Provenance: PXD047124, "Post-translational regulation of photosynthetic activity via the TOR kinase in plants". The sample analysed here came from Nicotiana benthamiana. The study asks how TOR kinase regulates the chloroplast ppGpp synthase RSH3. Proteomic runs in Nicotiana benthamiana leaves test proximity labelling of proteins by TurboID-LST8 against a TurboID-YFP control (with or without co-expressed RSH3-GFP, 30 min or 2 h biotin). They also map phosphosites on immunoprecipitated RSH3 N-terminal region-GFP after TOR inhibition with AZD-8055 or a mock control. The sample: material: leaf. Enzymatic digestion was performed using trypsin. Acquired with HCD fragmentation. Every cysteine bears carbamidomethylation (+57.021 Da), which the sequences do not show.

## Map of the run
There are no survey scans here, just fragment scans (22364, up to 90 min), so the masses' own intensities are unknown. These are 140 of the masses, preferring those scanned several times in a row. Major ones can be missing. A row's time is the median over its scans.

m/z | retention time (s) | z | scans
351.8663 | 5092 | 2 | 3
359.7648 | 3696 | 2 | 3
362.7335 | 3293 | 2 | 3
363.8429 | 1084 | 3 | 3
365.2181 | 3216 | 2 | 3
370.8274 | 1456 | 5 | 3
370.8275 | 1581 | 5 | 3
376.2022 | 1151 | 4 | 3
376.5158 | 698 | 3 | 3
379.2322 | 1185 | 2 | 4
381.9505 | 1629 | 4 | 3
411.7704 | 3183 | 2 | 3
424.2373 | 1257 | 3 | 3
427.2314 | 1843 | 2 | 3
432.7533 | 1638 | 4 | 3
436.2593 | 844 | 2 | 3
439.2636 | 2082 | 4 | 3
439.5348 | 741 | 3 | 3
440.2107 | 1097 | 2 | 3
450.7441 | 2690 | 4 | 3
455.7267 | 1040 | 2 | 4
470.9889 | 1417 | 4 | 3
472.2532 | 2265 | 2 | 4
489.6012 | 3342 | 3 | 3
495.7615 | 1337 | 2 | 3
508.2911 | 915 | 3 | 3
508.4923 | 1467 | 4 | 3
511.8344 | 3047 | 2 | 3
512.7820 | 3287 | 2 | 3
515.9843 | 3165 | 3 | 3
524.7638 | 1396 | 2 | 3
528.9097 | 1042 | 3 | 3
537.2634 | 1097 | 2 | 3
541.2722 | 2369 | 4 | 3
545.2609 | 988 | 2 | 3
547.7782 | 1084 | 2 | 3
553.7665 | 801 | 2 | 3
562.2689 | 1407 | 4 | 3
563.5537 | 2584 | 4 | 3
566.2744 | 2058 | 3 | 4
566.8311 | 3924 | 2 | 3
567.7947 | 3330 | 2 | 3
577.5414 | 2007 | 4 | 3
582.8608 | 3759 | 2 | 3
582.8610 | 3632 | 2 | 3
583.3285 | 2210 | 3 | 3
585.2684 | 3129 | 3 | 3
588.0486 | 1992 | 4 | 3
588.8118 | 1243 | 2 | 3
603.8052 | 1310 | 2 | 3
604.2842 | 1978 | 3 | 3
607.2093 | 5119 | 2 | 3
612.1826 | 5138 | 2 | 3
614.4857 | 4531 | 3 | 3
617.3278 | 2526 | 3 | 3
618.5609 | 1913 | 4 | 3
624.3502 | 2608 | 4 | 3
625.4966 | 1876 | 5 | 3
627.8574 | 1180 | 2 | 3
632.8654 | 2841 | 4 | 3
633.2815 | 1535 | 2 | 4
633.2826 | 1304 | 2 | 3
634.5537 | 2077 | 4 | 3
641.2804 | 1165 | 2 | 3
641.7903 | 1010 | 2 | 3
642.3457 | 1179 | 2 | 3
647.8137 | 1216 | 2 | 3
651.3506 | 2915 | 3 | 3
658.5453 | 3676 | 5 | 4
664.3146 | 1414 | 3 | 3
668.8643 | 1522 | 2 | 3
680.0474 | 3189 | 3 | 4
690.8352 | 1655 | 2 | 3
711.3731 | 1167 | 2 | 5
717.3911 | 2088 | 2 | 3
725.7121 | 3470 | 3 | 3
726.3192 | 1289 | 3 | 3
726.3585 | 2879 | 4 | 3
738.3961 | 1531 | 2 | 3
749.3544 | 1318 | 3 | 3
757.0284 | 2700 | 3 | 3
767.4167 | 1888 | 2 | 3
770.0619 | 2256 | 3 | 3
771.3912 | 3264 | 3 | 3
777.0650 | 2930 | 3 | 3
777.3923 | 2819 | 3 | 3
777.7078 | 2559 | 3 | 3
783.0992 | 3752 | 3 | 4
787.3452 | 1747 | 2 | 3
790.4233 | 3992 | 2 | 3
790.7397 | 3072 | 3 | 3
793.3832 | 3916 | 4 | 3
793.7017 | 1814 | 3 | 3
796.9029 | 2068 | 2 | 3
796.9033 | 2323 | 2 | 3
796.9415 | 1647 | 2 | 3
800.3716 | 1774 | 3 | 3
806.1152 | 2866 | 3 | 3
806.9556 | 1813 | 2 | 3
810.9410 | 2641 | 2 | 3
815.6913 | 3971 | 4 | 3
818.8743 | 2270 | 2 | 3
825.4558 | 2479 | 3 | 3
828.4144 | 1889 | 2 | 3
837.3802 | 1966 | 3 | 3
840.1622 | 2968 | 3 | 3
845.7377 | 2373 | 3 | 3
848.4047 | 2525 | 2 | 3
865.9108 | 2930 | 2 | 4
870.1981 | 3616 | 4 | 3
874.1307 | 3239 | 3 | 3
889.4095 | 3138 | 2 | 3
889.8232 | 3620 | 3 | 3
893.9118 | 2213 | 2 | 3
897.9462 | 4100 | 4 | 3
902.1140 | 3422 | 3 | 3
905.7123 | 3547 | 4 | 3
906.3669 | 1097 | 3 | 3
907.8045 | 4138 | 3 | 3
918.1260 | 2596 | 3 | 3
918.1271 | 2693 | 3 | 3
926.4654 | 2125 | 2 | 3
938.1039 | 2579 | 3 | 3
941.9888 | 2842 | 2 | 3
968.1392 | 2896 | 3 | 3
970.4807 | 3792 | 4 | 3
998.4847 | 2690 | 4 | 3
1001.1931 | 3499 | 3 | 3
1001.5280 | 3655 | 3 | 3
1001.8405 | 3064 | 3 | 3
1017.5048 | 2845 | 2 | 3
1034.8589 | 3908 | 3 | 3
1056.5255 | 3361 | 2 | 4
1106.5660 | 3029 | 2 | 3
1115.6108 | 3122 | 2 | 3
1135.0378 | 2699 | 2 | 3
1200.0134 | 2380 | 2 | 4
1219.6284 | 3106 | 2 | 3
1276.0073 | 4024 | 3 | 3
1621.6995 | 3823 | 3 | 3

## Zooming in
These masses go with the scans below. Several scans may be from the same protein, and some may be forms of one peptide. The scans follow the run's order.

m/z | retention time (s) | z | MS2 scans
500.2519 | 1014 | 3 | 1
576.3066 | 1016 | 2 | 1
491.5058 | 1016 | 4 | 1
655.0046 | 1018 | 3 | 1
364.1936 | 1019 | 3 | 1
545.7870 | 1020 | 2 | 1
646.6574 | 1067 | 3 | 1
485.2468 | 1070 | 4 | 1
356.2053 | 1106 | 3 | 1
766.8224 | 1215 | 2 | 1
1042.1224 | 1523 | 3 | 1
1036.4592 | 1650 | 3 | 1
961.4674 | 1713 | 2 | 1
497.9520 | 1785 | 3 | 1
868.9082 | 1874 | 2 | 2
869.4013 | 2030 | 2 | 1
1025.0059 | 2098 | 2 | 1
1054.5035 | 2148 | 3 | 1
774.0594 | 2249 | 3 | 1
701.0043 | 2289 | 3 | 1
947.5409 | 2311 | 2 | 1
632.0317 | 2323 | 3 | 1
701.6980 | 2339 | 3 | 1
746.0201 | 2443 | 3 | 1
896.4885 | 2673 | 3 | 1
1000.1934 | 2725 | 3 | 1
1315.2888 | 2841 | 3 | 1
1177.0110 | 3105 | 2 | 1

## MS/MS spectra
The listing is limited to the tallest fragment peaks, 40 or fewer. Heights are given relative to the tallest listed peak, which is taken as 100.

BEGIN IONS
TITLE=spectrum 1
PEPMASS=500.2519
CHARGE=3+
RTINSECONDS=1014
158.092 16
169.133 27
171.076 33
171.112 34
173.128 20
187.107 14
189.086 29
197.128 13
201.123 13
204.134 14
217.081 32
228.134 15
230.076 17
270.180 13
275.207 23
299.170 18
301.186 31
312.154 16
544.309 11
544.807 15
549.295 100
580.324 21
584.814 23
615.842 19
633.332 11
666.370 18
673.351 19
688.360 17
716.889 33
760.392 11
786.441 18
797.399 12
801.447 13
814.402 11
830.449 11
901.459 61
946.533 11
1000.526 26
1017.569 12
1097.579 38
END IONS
Matches: {"TDNAPVDLEKDGPK": "near certain"}
Source protein: Serine/arginine-rich splicing factor SR45 (LOC104249751, A0A1U7Z0U7, Nicotiana sylvestris)
Ion assignments:
169.133  int PV-CO
189.086  a2
197.128  int PV
217.081  b2
230.076  int DN
301.186  y3
312.154  int PVD
544.309  y5
549.295  y10++
584.814  y11++
673.351  y6
786.441  y7
901.459  y8
1000.526  y9
1097.579  y10

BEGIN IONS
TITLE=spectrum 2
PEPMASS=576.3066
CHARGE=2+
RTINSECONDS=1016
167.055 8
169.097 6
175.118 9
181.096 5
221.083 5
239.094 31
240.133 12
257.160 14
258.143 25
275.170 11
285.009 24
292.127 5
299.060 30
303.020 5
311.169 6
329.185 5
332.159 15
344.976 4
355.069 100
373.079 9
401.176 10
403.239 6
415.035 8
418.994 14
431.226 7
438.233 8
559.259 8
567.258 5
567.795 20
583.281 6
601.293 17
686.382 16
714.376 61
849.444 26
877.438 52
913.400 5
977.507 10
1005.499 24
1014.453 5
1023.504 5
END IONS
Matches: {"REDLSLYQK": "near certain"}
Source protein: LOW QUALITY PROTEIN: uncharacterized protein LOC104234942 (LOC104234942, A0A1U7XIW6, Nicotiana sylvestris)
Ion assignments:
257.160  y2-H2O
258.143  y2-NH3
275.170  y2
292.127  int YQ
401.176  b3
438.233  y3
567.795  prec-NH3++
583.281  b5-H2O
601.293  b5
686.382  a6
714.376  b6
849.444  a7
877.438  b7
977.507  a8
1005.499  b8

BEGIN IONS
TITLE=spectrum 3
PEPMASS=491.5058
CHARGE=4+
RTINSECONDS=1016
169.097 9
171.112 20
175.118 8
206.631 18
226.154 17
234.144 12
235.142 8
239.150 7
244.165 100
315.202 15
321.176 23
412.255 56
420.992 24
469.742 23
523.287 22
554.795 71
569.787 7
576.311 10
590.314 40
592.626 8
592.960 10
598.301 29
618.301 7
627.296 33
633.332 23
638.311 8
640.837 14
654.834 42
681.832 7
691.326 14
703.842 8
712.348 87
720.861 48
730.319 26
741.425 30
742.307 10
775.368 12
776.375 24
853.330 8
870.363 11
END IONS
Matches: {"GLVRPAERNDAEDQPAPK": "very likely"}
Source protein: LOW QUALITY PROTEIN: uncharacterized protein LOC104234942 (LOC104234942, A0A1U7XIW6, Nicotiana sylvestris)
Ion assignments:
169.097  int PA
171.112  b2
206.631  y4++
226.154  y2-H2O
244.165  y2
315.202  y3
412.255  y4
523.287  y5-NH3
554.795  b10++
590.314  b11++
598.301  y16+++
638.311  y6-NH3
654.834  b12++
712.348  b13++
776.375  b14++

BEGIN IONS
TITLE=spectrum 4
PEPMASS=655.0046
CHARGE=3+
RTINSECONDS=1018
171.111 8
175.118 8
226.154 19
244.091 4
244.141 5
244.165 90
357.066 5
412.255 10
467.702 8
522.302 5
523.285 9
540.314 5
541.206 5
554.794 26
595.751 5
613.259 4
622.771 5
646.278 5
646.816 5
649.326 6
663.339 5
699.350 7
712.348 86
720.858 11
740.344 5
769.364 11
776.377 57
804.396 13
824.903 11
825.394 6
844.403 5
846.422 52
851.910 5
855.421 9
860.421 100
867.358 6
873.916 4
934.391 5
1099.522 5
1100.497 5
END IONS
The same neutral mass as scan 3, in a different charge state and at about the same time. Recurring here: that scan's b2, b10++, b13++, b14++, y2 and y4.
Matches: {"GLVRPAERNDAEDQPAPK": "very likely"}
Source protein: LOW QUALITY PROTEIN: uncharacterized protein LOC104234942 (LOC104234942, A0A1U7XIW6, Nicotiana sylvestris)
Ion assignments:
171.111  b2
226.154  y2-H2O
244.091  int DQ
244.165  y2
412.255  y4
523.285  y5-NH3
540.314  y5
554.794  b10++
649.326  prec-NH3+++
712.348  b13++
769.364  y14++
776.377  b14++
824.903  b15++
851.910  b16-NH3++
855.421  y8
860.421  b16++

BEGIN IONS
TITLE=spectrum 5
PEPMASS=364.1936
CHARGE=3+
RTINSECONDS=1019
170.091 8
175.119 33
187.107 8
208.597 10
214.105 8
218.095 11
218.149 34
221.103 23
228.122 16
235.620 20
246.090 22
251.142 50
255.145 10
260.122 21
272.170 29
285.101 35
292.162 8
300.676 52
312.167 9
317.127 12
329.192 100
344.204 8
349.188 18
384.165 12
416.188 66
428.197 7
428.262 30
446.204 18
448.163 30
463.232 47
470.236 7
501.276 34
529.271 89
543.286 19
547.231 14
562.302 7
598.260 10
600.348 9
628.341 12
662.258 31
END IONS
Matches: {"SGRDLVNMAK": "near certain"}
Source protein: Fibrillarin 2 (fib2, Q1EI36, Nicotiana benthamiana)
Ion assignments:
208.597  b4++
218.149  y2
317.127  int NMA
349.188  y3
416.188  b4
446.204  y4-NH3
463.232  y4
501.276  a5
529.271  b5
562.302  y5
600.348  a6
628.341  b6

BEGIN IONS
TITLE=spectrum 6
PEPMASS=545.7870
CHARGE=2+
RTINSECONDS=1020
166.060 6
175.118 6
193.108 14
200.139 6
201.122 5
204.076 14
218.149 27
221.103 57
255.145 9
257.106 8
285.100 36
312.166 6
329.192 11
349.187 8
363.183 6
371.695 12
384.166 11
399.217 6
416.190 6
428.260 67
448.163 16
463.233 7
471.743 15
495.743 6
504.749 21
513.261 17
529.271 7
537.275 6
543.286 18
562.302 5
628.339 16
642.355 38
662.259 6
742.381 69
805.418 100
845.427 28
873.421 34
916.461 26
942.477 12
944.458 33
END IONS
Same neutral mass as scan 5, at another charge and at about the same time. Shared peaks include that scan's b4, b5, b6, y2, y3, y4 and y5.
Matches: {"SGRDLVNMAK": "near certain"}
Source protein: Fibrillarin 2 (fib2, Q1EI36, Nicotiana benthamiana)
Ion assignments:
200.139  y2-H2O
201.122  y2-NH3
218.149  y2
349.187  y3
363.183  b7-NH3++
371.695  b7++
416.190  b4
463.233  y4
529.271  b5
537.275  prec-NH3++
562.302  y5
628.339  b6
742.381  b7
845.427  a8
873.421  b8
916.461  a9
944.458  b9

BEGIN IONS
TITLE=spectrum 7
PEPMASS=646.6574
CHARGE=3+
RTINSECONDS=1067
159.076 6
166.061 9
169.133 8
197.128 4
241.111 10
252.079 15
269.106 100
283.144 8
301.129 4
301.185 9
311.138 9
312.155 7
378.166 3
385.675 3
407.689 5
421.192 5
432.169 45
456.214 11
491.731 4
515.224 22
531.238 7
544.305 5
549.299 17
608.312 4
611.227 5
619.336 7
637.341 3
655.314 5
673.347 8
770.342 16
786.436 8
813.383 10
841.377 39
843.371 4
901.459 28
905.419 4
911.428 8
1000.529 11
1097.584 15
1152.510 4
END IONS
Against scan 1, the neutral mass is about 439.22 Da heavier. Shared peaks include scan 1's y3, y5, y6, y7, y8, y9, y10 and y10++.
Matches: {"DAPRTDNAPVDLEKDGPK": "very likely"}
Source protein: Serine/arginine-rich splicing factor SR45 (LOC104249751, A0A1U7Z0U7, Nicotiana sylvestris)
Ion assignments:
159.076  a2
301.185  y3
312.155  int PVD
385.675  b7++
421.192  b8++
544.305  y5
549.299  y10++
608.312  y17+++
655.314  int PRTDNA
673.347  y6
770.342  b7
786.436  y7
813.383  a8
841.377  b8
901.459  y8
1000.529  y9
1097.584  y10
1152.510  b11

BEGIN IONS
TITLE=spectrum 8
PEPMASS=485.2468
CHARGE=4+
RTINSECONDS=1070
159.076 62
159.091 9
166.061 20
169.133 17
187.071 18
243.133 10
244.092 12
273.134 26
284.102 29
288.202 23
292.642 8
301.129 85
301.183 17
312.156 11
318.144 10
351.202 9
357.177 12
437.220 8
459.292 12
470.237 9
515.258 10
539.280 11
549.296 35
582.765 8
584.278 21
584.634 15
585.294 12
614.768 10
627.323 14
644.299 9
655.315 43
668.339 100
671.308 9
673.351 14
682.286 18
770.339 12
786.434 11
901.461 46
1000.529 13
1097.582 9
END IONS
Same neutral mass as scan 7, in a different charge state and at about the same time. Recurring here: scan 7's b7, y3, y6, y7, y8, y9, y10 and y10++.
Matches: {"DAPRTDNAPVDLEKDGPK": "very likely"}
Source protein: Serine/arginine-rich splicing factor SR45 (LOC104249751, A0A1U7Z0U7, Nicotiana sylvestris)
Ion assignments:
159.076  a2
187.071  b2
301.183  y3
312.156  int PVD
470.237  int PRTD
549.296  y10++
584.278  int PRTDN
584.634  y16+++
655.315  int PRTDNA
673.351  y6
770.339  b7
786.434  y7
901.461  y8
1000.529  y9
1097.582  y10

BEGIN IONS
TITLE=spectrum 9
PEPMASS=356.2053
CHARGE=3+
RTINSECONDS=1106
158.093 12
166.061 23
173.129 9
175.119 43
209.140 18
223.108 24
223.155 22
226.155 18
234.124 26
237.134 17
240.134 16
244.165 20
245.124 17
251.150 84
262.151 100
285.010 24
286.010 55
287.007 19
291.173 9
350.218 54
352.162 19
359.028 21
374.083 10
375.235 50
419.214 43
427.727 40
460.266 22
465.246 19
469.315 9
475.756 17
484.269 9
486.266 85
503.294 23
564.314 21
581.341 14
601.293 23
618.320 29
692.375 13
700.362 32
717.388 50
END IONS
Matches: {"VLHVDQLSR": "near certain"}
Source protein: Serine/arginine-rich splicing factor SR45 (LOC104249751, A0A1U7Z0U7, Nicotiana sylvestris)
Ion assignments:
158.093  y1-NH3
175.119  y1
209.140  int HV-CO
223.155  int LH-CO
237.134  int HV
245.124  y2-NH3
251.150  int LH
262.151  y2
350.218  b3
352.162  int HVD
375.235  y3
419.214  y7-NH3++
427.727  y7++
465.246  int LHVD
475.756  y8-NH3++
484.269  y8++
486.266  y4-NH3
503.294  y4
564.314  b5
601.293  y5-NH3
618.320  y5
692.375  b6
700.362  y6-NH3
717.388  y6

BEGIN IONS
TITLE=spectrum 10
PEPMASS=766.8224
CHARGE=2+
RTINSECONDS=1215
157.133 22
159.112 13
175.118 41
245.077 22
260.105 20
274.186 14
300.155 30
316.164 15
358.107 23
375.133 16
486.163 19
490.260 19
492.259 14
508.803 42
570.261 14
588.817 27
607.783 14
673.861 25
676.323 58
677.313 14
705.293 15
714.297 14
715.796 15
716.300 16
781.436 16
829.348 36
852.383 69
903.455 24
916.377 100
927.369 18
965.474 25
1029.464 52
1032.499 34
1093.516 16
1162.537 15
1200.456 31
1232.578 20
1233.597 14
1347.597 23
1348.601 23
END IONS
Matches: {"EDMQLSGSEAYM(ox)R": "very likely"}
Source protein: LOW QUALITY PROTEIN: uncharacterized protein LOC104234942 (LOC104234942, A0A1U7XIW6, Nicotiana sylvestris)
Ion assignments:
175.118  y1
245.077  b2
358.107  b3-H2O
375.133  int DMQ
486.163  b4-H2O
570.261  y10-H2O++
829.348  y7
852.383  y8-CH4SO
916.377  y8
1029.464  y9
1093.516  y10-CH4SO

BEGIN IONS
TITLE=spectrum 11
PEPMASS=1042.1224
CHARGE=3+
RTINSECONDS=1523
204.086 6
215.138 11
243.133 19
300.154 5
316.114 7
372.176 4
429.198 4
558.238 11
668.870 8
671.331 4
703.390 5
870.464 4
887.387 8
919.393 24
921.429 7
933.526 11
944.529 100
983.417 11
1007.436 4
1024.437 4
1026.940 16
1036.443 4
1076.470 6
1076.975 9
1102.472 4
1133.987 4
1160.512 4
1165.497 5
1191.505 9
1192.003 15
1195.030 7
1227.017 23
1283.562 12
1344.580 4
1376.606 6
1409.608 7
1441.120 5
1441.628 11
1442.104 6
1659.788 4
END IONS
Matches: {"IEEGEIADDVSGAPM(ox)DANKEDSAVEEGSSR picked at isotope +1": "very likely"}
Source protein: a variant or close relative of LOW QUALITY PROTEIN: uncharacterized protein LOC104234942 (LOC104234942, A0A1U7XIW6, Nicotiana sylvestris)
Ion assignments:
215.138  a2
243.133  b2
300.154  int GEI
316.114  int EEG
372.176  b3
429.198  b4
558.238  b5
671.331  b6
919.393  y17++
921.429  y9
983.417  y19++
1026.940  y20++
1036.443  y10
1076.470  y21++
1076.975  y21++ isotope
1133.987  y22++
1165.497  y11
1191.505  y23++
1192.003  y23++ isotope
1227.017  y24++
1283.562  y25++
1376.606  y27++
1441.120  y28++
1441.628  y28++ isotope

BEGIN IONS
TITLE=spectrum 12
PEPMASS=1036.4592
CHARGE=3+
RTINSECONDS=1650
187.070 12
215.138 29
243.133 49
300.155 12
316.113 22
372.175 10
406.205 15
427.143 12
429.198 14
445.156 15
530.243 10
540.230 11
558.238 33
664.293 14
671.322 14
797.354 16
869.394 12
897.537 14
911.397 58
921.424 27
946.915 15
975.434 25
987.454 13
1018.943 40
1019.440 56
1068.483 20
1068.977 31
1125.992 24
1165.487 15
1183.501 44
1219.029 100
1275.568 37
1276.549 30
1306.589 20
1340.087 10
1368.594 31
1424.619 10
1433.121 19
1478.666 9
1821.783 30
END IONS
Matches: {"IEEGEIADDVSGAPMDANKEDSAVEEGSSR": "near certain"}
Source protein: a variant or close relative of LOW QUALITY PROTEIN: uncharacterized protein LOC104234942 (LOC104234942, A0A1U7XIW6, Nicotiana sylvestris)
Ion assignments:
187.070  int EG
215.138  a2
243.133  b2
300.155  int GEI
316.113  int EEG
372.175  b3
406.205  y4
429.198  b4
445.156  int EEGE
530.243  a5
540.230  b5-H2O
558.238  b5
664.293  y6
671.322  b6
797.354  y15++
911.397  y17++
921.424  y9
946.915  y18++
975.434  y19++
1018.943  y20++
1019.440  y20++ isotope
1068.483  y21++
1068.977  y21++ isotope
1125.992  y22++
1165.487  y11
1183.501  y23++
1219.029  y24++
1275.568  y25++
1276.549  y12-NH3
1340.087  y26++
1368.594  y27++
1424.619  y28-NH3++
1433.121  y28++
1478.666  y14
1821.783  y17

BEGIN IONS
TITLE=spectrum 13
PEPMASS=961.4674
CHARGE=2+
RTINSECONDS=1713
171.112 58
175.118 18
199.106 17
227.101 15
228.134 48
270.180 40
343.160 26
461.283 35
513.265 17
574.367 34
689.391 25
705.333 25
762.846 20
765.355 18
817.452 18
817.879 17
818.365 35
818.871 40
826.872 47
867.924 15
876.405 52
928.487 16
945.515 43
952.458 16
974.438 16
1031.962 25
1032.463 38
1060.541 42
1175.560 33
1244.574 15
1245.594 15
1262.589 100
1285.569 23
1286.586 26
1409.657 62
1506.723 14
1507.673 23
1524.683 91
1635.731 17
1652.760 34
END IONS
Matches: {"GLVQDFSDDQQDITRGK": "near certain"}
Source protein: Ribulose bisphosphate carboxylase/oxygenase activase 1, chloroplastic (Q40460, Nicotiana tabacum)
Ion assignments:
171.112  b2
228.134  int VQ
270.180  b3
343.160  int VQD
461.283  y4
513.265  b5
574.367  y5
689.391  y6
705.333  y12++
762.846  y13++
817.452  y7
817.879  y14-H2O++
818.365  y14-NH3++
818.871  y14-NH3++ isotope
826.872  y14++
876.405  y15++
928.487  y8-NH3
945.515  y8
952.458  prec-H2O++
1060.541  y9
1175.560  y10
1244.574  y11-H2O
1262.589  y11
1409.657  y12
1507.673  y13-NH3
1524.683  y13
1635.731  y14-NH3
1652.760  y14

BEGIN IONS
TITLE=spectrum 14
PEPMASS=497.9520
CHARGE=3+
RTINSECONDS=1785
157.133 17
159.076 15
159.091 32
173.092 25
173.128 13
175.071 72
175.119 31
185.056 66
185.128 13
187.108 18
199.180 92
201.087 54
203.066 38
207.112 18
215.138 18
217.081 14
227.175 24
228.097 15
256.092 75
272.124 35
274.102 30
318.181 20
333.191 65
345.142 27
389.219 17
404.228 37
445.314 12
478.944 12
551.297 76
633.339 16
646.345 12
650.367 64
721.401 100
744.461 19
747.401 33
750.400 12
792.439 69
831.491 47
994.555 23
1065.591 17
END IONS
Matches: {"LIAEAYSAIDKAVK": "very likely"}
Source protein: Small ribosomal subunit protein bS20c (LOC104236907, A0A1U7XHW8, Nicotiana sylvestris)
Ion assignments:
199.180  a2
227.175  b2
445.314  y4
633.339  y12++
744.461  y7
831.491  y8
994.555  y9
1065.591  y10

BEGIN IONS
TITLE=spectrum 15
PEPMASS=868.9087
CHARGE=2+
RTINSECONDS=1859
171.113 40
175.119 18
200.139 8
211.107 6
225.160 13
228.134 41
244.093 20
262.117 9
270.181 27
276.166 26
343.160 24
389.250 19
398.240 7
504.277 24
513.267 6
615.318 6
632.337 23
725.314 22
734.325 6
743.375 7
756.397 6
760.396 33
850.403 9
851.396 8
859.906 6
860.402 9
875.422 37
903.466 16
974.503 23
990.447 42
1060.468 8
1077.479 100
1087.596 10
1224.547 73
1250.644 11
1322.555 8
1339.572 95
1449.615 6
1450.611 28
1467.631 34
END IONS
Relative to scan 13, this peptide measures about 185.12 Da lighter. Recurring here: that scan's b2, b3 and b5. Shifted by that mass: that scan's y4 to 276.166 (y2 here), y5 to 389.250 (y3 here), y6 to 504.277 (y4 here), y7 to 632.337 (y5 here), y8 to 760.396 (y6 here).
Matches: {"GLVQDFSDDQQDITR": "near certain"}
Source protein: Ribulose bisphosphate carboxylase/oxygenase activase 1, chloroplastic (Q40460, Nicotiana tabacum)
Ion assignments:
171.113  b2
175.119  y1
200.139  int VQ-CO
228.134  int VQ
244.093  int QD
270.181  b3
276.166  y2
343.160  int VQD
389.250  y3
398.240  b4
504.277  y4
513.267  b5
632.337  y5
725.314  y12-H2O++
734.325  y12++
760.396  y6
859.906  prec-H2O++
860.402  prec-H2O++ isotope
875.422  y7
990.447  y8
1077.479  y9
1224.547  y10
1322.555  y11-NH3
1339.572  y11
1449.615  y12-H2O
1450.611  y12-NH3
1467.631  y12

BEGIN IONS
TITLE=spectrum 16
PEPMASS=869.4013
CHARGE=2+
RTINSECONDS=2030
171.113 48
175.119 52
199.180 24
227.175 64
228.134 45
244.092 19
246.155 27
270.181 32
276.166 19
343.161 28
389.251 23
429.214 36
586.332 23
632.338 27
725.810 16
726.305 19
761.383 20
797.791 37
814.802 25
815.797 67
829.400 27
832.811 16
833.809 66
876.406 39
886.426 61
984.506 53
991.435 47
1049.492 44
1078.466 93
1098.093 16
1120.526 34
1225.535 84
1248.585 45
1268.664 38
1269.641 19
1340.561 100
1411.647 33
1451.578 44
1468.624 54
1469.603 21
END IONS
Against scan 15, this peptide measures about 0.99 Da heavier. Recurring here: that scan's b2, b3, y1, y2, y3 and y5. Moved by the same mass: that scan's y6 to 761.383, y7 to 876.406, y8 to 991.435, y9 to 1078.466, y10 to 1225.535.
Matches: {"GLVQDFSDDQ(deam)QDITR": "very likely"}
Source protein: Ribulose bisphosphate carboxylase/oxygenase activase 1, chloroplastic (Q40460, Nicotiana tabacum)
Ion assignments:
171.113  b2
175.119  y1
228.134  int VQ
244.092  int QD
270.181  b3
276.166  y2
343.161  int VQD
389.251  y3
632.338  y5
725.810  y12-H2O++
726.305  y12-NH3++
761.383  y6
876.406  y7
991.435  y8
1078.466  y9
1225.535  y10
1340.561  y11
1468.624  y12

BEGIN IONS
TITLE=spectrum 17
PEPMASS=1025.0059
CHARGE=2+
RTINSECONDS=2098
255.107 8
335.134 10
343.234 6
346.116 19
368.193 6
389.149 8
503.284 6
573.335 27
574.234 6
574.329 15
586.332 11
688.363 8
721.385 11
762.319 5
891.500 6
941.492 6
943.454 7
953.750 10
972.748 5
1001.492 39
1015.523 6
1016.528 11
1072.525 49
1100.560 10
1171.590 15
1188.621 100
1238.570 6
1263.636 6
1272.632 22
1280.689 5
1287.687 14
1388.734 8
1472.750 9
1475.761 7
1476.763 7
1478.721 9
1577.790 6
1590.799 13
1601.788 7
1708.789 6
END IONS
Matches: {"ANCIDSTVPAEAVFAQEVK": "near certain"}
Source protein: Fibrillarin 2 (fib2, Q1EI36, Nicotiana benthamiana)
Ion assignments:
346.116  b3
389.149  int CID
503.284  y4
574.234  b5
574.329  y5
721.385  y6
762.319  b7
891.500  y8
1171.590  y11-NH3
1188.621  y11
1287.687  y12
1388.734  y13
1475.761  y14
1476.763  y14 isotope
1590.799  y15

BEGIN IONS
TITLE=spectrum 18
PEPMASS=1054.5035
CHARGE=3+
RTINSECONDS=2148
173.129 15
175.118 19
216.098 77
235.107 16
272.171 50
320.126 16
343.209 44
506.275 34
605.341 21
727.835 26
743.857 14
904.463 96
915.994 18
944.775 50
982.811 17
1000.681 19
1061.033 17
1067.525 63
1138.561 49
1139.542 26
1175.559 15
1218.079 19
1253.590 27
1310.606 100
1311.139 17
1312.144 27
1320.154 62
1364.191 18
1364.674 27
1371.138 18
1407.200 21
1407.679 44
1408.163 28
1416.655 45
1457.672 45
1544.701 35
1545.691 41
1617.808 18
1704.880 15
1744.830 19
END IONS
Matches: {"TSCSSPALTRDQISLSFGDAYGNQVYAPR": "near certain"}
Source protein: Embryo-specific protein ATS3B (LOC107772422, A0A1S3Y582, Nicotiana tabacum)
Ion assignments:
175.118  y1
235.107  int SF
272.171  y2
320.126  int FGD
343.209  y3
506.275  y4
605.341  y5
743.857  b14-H2O++
904.463  y8
1067.525  y9
1138.561  y10
1253.590  y11
1310.606  y12
1311.139  y24-H2O++
1320.154  y24++
1407.200  y26++
1457.672  y13
1544.701  y14
1545.691  y14 isotope
1617.808  b15
1744.830  y16

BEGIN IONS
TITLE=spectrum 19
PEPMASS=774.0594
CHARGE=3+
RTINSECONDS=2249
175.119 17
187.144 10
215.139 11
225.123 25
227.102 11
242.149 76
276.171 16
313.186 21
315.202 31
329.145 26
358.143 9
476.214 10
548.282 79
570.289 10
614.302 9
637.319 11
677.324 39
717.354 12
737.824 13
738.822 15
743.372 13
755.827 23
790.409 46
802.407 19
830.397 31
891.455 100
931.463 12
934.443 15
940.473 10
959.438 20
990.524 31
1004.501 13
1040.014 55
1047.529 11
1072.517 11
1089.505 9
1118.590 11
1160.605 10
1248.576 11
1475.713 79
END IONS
Matches: {"LQAEQFKPMEQVTLEPFER": "near certain"}
Source protein: Fibrillarin 2 (fib2, Q1EI36, Nicotiana benthamiana)
Ion assignments:
175.119  y1
187.144  int TL-CO
215.139  int TL
225.123  b2-NH3
227.102  int EP
242.149  b2
276.171  int FK
313.186  b3
329.145  int QAE
358.143  int PME
476.214  int AEQF
548.282  y4
570.289  b5
677.324  y5
717.354  b6
790.409  y6
802.407  y13++
891.455  y7
931.463  y15-NH3++
990.524  y8
1004.501  y16++
1040.014  y17++
1118.590  y9
1475.713  y12
Probable second peptide in the scan: MGINPIMM(ox)SAGELESGNAGEPAK, 3+, precursor 774.03. Ions: y3 315.202, y8 743.372, y9 830.397, y10 959.438

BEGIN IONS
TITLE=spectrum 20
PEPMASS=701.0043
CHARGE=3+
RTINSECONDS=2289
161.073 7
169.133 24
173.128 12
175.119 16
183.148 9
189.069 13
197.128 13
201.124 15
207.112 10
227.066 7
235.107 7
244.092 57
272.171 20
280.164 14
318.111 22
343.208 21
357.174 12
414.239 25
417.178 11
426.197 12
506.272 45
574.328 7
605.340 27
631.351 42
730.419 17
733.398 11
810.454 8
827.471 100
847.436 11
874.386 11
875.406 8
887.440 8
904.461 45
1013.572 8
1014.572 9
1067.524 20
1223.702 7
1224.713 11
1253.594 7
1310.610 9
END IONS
Relative to scan 18, the neutral mass is about 1060.50 Da lighter. Recurring here: that scan's y2, y3, y4, y5, y8, y9, y11 and y12.
Matches: {"DQISLSFGDAYGNQVYAPR": "near certain"}
Source protein: Embryo-specific protein ATS3B (LOC107772422, A0A1S3Y582, Nicotiana tabacum)
Ion assignments:
173.128  int IS-CO
175.119  y1
201.124  int IS
207.112  int SF-CO
227.066  b2-NH3
235.107  int SF
244.092  b2
272.171  y2
343.208  y3
357.174  b3
426.197  b4-H2O
506.272  y4
605.340  y5
733.398  y6
847.436  y7
887.440  y8-NH3
904.461  y8
1067.524  y9
1253.594  y11
1310.610  y12
Probable second peptide in the scan: GMEVIDTGAPISVPVGGATLGR, 3+, precursor 699.71. Ions: b2 189.069, b3 318.111, b4 417.178, y6 574.328, y7 631.351, y8 730.419, y9 827.471, y11 1013.572, y13 1223.702

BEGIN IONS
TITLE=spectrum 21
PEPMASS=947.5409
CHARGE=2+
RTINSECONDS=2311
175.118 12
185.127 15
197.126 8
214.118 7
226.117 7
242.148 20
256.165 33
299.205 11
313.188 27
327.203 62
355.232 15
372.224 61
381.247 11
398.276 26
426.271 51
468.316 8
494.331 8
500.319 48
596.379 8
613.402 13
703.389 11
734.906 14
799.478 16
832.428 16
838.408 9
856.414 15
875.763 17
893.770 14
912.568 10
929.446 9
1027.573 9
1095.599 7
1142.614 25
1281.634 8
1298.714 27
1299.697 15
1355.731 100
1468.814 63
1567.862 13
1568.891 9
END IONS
Matches: {"LAAAVLGGVDDIWIKPGAK": "near certain"}
Source protein: Fibrillarin 2 (fib2, Q1EI36, Nicotiana benthamiana)
Ion assignments:
185.127  b2
214.118  int AAA
226.117  int PGA
242.148  int AAV
256.165  b3
299.205  a4
313.188  int AAAV
327.203  b4
355.232  int AAVL
372.224  y4
398.276  a5
426.271  b5
500.319  y5
596.379  b7
613.402  y6
734.906  y14++
799.478  y7
912.568  y8
1027.573  y9
1095.599  b12
1142.614  y10
1298.714  y12
1355.731  y13
1468.814  y14
1567.862  y15

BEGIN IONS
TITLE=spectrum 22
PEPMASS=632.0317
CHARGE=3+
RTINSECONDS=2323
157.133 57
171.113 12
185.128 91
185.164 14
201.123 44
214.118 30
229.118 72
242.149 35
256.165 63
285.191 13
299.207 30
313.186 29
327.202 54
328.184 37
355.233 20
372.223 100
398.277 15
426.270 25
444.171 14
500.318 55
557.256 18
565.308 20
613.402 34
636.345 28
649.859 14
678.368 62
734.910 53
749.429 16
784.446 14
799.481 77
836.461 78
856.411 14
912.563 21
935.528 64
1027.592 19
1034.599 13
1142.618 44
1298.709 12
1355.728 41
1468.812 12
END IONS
The same neutral mass as scan 21, at another charge and at about the same time. Recurring here: that scan's y7, y8, y9, y10, y12, y13, y14 and y14++.
Matches: {"LAAAVLGGVDDIWIKPGAK": "near certain"}
Source protein: Fibrillarin 2 (fib2, Q1EI36, Nicotiana benthamiana)
Ion assignments:
157.133  a2
171.113  int AV
185.128  b2
201.123  y2-NH3
214.118  int AAA
229.118  int DI
242.149  y5-NH3++
256.165  b3
299.207  a4
313.186  int AAAV
327.202  b4
355.233  int AAVL
372.223  y4
398.277  a5
426.270  b5
500.318  y5
613.402  y6
649.859  y12++
678.368  y13++
734.910  y14++
784.446  y15++
799.481  y7
912.563  y8
1027.592  y9
1142.618  y10
1298.709  y12
1355.728  y13
1468.812  y14

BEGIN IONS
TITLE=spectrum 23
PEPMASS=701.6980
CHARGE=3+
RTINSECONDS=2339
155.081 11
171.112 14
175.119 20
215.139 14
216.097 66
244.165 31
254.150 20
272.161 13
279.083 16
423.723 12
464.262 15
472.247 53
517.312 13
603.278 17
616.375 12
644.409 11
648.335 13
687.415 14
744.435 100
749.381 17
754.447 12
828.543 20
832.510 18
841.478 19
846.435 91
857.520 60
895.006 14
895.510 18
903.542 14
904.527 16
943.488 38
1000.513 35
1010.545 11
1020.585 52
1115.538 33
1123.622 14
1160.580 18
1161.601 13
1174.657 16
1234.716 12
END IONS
Matches: {"IGDKLLNSFDGPPTFEQPK": "near certain"}
Source protein: Ribulose bisphosphate carboxylase/oxygenase activase 1, chloroplastic (Q40460, Nicotiana tabacum) (or a close relative)
Ion assignments:
171.112  b2
244.165  y2
423.723  y7++
472.247  y8++
603.278  int PTFEQ
648.335  y5
749.381  y6
754.447  b7
841.478  b8
846.435  y7
943.488  y8
1000.513  y9
1115.538  y10

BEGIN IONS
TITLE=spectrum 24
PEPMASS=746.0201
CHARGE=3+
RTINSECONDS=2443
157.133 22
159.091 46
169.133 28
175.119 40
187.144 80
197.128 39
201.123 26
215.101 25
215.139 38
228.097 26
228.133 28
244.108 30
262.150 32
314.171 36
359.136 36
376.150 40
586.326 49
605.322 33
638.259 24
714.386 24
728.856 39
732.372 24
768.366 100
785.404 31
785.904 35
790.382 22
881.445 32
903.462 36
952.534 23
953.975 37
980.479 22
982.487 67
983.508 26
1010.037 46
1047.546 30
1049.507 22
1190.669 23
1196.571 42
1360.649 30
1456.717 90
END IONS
Matches: {"SGYDGWIPYDVTIYGYHTK picked at isotope +1": "very likely"}
Source protein: Embryo-specific protein ATS3B (LOC107772422, A0A1S3Y582, Nicotiana tabacum)
Ion assignments:
159.091  immonium W
359.136  int DGW
376.150  int PYD
728.856  y12++
768.366  y6
785.404  y13++
785.904  y13++ isotope
881.445  y7
982.487  y8
1196.571  y10
1456.717  y12

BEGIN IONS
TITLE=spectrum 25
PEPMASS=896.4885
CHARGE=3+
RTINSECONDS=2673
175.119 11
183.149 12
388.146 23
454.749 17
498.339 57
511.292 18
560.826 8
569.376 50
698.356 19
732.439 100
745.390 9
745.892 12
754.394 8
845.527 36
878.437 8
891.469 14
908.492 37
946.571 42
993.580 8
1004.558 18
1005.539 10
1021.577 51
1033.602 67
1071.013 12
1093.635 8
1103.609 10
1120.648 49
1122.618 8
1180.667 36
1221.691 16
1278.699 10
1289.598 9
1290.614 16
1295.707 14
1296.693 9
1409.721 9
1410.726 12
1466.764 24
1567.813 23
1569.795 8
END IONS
Matches: {"QENARVPIIVTGNDFSTLYAPLIR": "near certain"}
Source protein: Ribulose bisphosphate carboxylase/oxygenase activase 1, chloroplastic (Q40460, Nicotiana tabacum) (or a close relative)
Ion assignments:
175.119  y1
388.146  int TGND
454.749  b8++
498.339  y4
511.292  b9++
560.826  b10++
569.376  y5
698.356  b6
732.439  y6
745.390  b14-H2O++
745.892  b14-H2O++ isotope
754.394  b14++
845.527  y7
891.469  b8-NH3
908.492  b8
946.571  y8
993.580  a9
1004.558  b9-NH3
1021.577  b9
1033.602  y9
1103.609  b10-NH3
1120.648  b10
1180.667  y10
1221.691  b11
1295.707  y11
1466.764  y13
1567.813  y14

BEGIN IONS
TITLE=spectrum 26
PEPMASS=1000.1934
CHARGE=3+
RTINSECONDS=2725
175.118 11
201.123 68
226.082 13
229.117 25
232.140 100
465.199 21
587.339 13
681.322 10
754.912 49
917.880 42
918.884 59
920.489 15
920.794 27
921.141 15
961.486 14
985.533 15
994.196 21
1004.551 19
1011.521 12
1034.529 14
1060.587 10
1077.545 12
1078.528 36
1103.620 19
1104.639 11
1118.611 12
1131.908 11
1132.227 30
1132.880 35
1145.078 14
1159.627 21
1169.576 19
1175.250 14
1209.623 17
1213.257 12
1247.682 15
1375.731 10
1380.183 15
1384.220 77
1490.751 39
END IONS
Matches: {"(pyro)-QENARVPIIVTGNDFSTLYAPLIRDGR": "very likely"}
Source protein: Ribulose bisphosphate carboxylase/oxygenase activase 1, chloroplastic (Q40460, Nicotiana tabacum) (or a close relative)
Ion assignments:
175.118  y1
201.123  int VT
232.140  y2
587.339  y10++
754.912  y13++
961.486  b18-NH3++
994.196  prec-H2O+++
1004.551  b9
1060.587  y9
1078.528  b20-NH3++
1103.620  b10
1159.627  y21++
1375.731  b13
1384.220  b25++
1490.751  b14

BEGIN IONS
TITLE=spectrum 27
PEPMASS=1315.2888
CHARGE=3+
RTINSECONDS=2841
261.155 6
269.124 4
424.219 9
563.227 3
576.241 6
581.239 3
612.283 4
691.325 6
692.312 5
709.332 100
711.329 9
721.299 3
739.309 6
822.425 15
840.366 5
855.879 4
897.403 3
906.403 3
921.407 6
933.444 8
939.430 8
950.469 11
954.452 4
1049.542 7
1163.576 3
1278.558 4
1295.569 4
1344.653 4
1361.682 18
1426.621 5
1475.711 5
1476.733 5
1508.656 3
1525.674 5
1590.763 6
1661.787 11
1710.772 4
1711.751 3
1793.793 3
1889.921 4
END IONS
Matches: {"MGGTTQYTVNNQMVNATLMNIADNPTNVQLPGMYNK": "near certain"}
Source protein: Ribulose bisphosphate carboxylase/oxygenase activase 1, chloroplastic (Q40460, Nicotiana tabacum) (or a close relative)
Ion assignments:
261.155  y2
424.219  y3
563.227  int PGMYN
576.241  b6
612.283  y5
692.312  y6-NH3
709.332  y6
721.299  b7-H2O
739.309  b7
822.425  y7
840.366  b8
921.407  b9-H2O
933.444  y8-NH3
939.430  b9
950.469  y8
1049.542  y9
1163.576  y10
1278.558  b12-NH3
1295.569  b12
1344.653  y12-NH3
1361.682  y12
1426.621  b13
1475.711  y13
1508.656  b14-NH3
1525.674  b14
1590.763  y14
1661.787  y15
1710.772  b16
1793.793  b17-H2O

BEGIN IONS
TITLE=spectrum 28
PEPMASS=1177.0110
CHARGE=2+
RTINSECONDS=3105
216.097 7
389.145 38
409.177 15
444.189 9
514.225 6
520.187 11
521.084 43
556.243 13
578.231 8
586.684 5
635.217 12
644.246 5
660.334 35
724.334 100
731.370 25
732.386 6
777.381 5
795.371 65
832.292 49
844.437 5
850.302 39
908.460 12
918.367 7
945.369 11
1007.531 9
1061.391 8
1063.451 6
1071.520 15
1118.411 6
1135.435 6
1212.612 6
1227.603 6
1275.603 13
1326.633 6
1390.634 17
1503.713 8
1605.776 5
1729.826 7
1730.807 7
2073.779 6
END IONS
Matches: {"(pyro)-QYNMDNTLDGFYIAPAFM(ox)DK": "near certain"}
Source protein: a variant or close relative of Ribulose bisphosphate carboxylase/oxygenase activase 1, chloroplastic (Q40460, Nicotiana tabacum)
Ion assignments:
216.097  int NT
389.145  b3
409.177  y3
520.187  b4
556.243  y4
578.231  int PAFM(ox)D
635.217  b5
660.334  y6-CH4SO
724.334  y6
731.370  y7-CH4SO
795.371  y7
832.292  b7-H2O
850.302  b7
908.460  y8
945.369  b8-H2O
1061.391  b9-NH3
1071.520  y9
1118.411  b10-NH3
1135.435  b10
1275.603  y11
1326.633  y12-CH4SO
1390.634  y12
1503.713  y13

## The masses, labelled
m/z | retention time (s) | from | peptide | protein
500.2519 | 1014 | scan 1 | TDNAPVDLEKDGPK | Serine/arginine-rich splicing factor SR45 (A0A1U7Z0U7)
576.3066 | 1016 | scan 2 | REDLSLYQK | LOW QUALITY PROTEIN: uncharacterized protein LOC104234942 (A0A1U7XIW6)
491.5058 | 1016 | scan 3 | GLVRPAERNDAEDQPAPK | LOW QUALITY PROTEIN: uncharacterized protein LOC104234942 (A0A1U7XIW6)
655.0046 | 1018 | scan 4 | GLVRPAERNDAEDQPAPK | LOW QUALITY PROTEIN: uncharacterized protein LOC104234942 (A0A1U7XIW6)
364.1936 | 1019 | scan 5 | SGRDLVNMAK | fib2
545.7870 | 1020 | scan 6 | SGRDLVNMAK | fib2
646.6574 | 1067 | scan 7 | DAPRTDNAPVDLEKDGPK | Serine/arginine-rich splicing factor SR45 (A0A1U7Z0U7)
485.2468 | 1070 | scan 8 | DAPRTDNAPVDLEKDGPK | Serine/arginine-rich splicing factor SR45 (A0A1U7Z0U7)
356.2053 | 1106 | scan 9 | VLHVDQLSR | Serine/arginine-rich splicing factor SR45 (A0A1U7Z0U7)
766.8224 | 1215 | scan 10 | EDMQLSGSEAYM(ox)R | LOW QUALITY PROTEIN: uncharacterized protein LOC104234942 (A0A1U7XIW6)
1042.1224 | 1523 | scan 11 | IEEGEIADDVSGAPM(ox)DANKEDSAVEEGSSR picked at isotope +1 | a variant or close relative of LOW QUALITY PROTEIN: uncharacterized protein LOC104234942 (A0A1U7XIW6)
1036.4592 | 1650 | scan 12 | IEEGEIADDVSGAPMDANKEDSAVEEGSSR | a variant or close relative of LOW QUALITY PROTEIN: uncharacterized protein LOC104234942 (A0A1U7XIW6)
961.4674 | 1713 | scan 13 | GLVQDFSDDQQDITRGK | Ribulose bisphosphate carboxylase/oxygenase activase 1, chloroplastic (Q40460)
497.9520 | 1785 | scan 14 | LIAEAYSAIDKAVK | Small ribosomal subunit protein bS20c (A0A1U7XHW8)
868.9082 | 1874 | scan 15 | GLVQDFSDDQQDITR | Ribulose bisphosphate carboxylase/oxygenase activase 1, chloroplastic (Q40460)
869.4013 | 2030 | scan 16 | GLVQDFSDDQ(deam)QDITR | Ribulose bisphosphate carboxylase/oxygenase activase 1, chloroplastic (Q40460)
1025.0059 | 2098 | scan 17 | ANCIDSTVPAEAVFAQEVK | fib2
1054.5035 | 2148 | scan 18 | TSCSSPALTRDQISLSFGDAYGNQVYAPR | Embryo-specific protein ATS3B (A0A1S3Y582)
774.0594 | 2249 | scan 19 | LQAEQFKPMEQVTLEPFER | fib2
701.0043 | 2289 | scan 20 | DQISLSFGDAYGNQVYAPR | Embryo-specific protein ATS3B (A0A1S3Y582)
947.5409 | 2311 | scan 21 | LAAAVLGGVDDIWIKPGAK | fib2
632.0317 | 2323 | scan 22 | LAAAVLGGVDDIWIKPGAK | fib2
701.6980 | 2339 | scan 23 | IGDKLLNSFDGPPTFEQPK | Ribulose bisphosphate carboxylase/oxygenase activase 1, chloroplastic (Q40460) (or a close relative)
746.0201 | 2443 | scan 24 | SGYDGWIPYDVTIYGYHTK picked at isotope +1 | Embryo-specific protein ATS3B (A0A1S3Y582)
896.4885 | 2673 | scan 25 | QENARVPIIVTGNDFSTLYAPLIR | Ribulose bisphosphate carboxylase/oxygenase activase 1, chloroplastic (Q40460) (or a close relative)
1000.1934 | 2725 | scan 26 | (pyro)-QENARVPIIVTGNDFSTLYAPLIRDGR | Ribulose bisphosphate carboxylase/oxygenase activase 1, chloroplastic (Q40460) (or a close relative)
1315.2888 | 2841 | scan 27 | MGGTTQYTVNNQMVNATLMNIADNPTNVQLPGMYNK | Ribulose bisphosphate carboxylase/oxygenase activase 1, chloroplastic (Q40460) (or a close relative)
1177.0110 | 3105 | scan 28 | (pyro)-QYNMDNTLDGFYIAPAFM(ox)DK | a variant or close relative of Ribulose bisphosphate carboxylase/oxygenase activase 1, chloroplastic (Q40460)

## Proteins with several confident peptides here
- Scans 1, 7, 8 and 9: 3 peptides of Serine/arginine-rich splicing factor SR45 (LOC104249751, A0A1U7Z0U7, Nicotiana sylvestris). These scans cover residues 104-112 and 200-217 of its 415 residues.
- Scans 2, 3, 4, 10, 11 and 12: 4 peptides of LOW QUALITY PROTEIN: uncharacterized protein LOC104234942 (LOC104234942, A0A1U7XIW6, Nicotiana sylvestris) or of its close relatives.
- Scans 5, 6, 17, 19, 21 and 22: 4 peptides of Fibrillarin 2 (fib2, Q1EI36, Nicotiana benthamiana). These scans cover residues 135-153, 187-196, 257-275 and 277-295 of its 314 residues.
- Scans 13, 15, 16, 23, 25, 26, 27 and 28: 7 peptides of Ribulose bisphosphate carboxylase/oxygenase activase 1, chloroplastic (Q40460, Nicotiana tabacum) or of its close relatives.
- Scans 18, 20 and 24: 3 peptides of Embryo-specific protein ATS3B (LOC107772422, A0A1S3Y582, Nicotiana tabacum). These scans cover residues 59-87 and 122-140 of its 193 residues.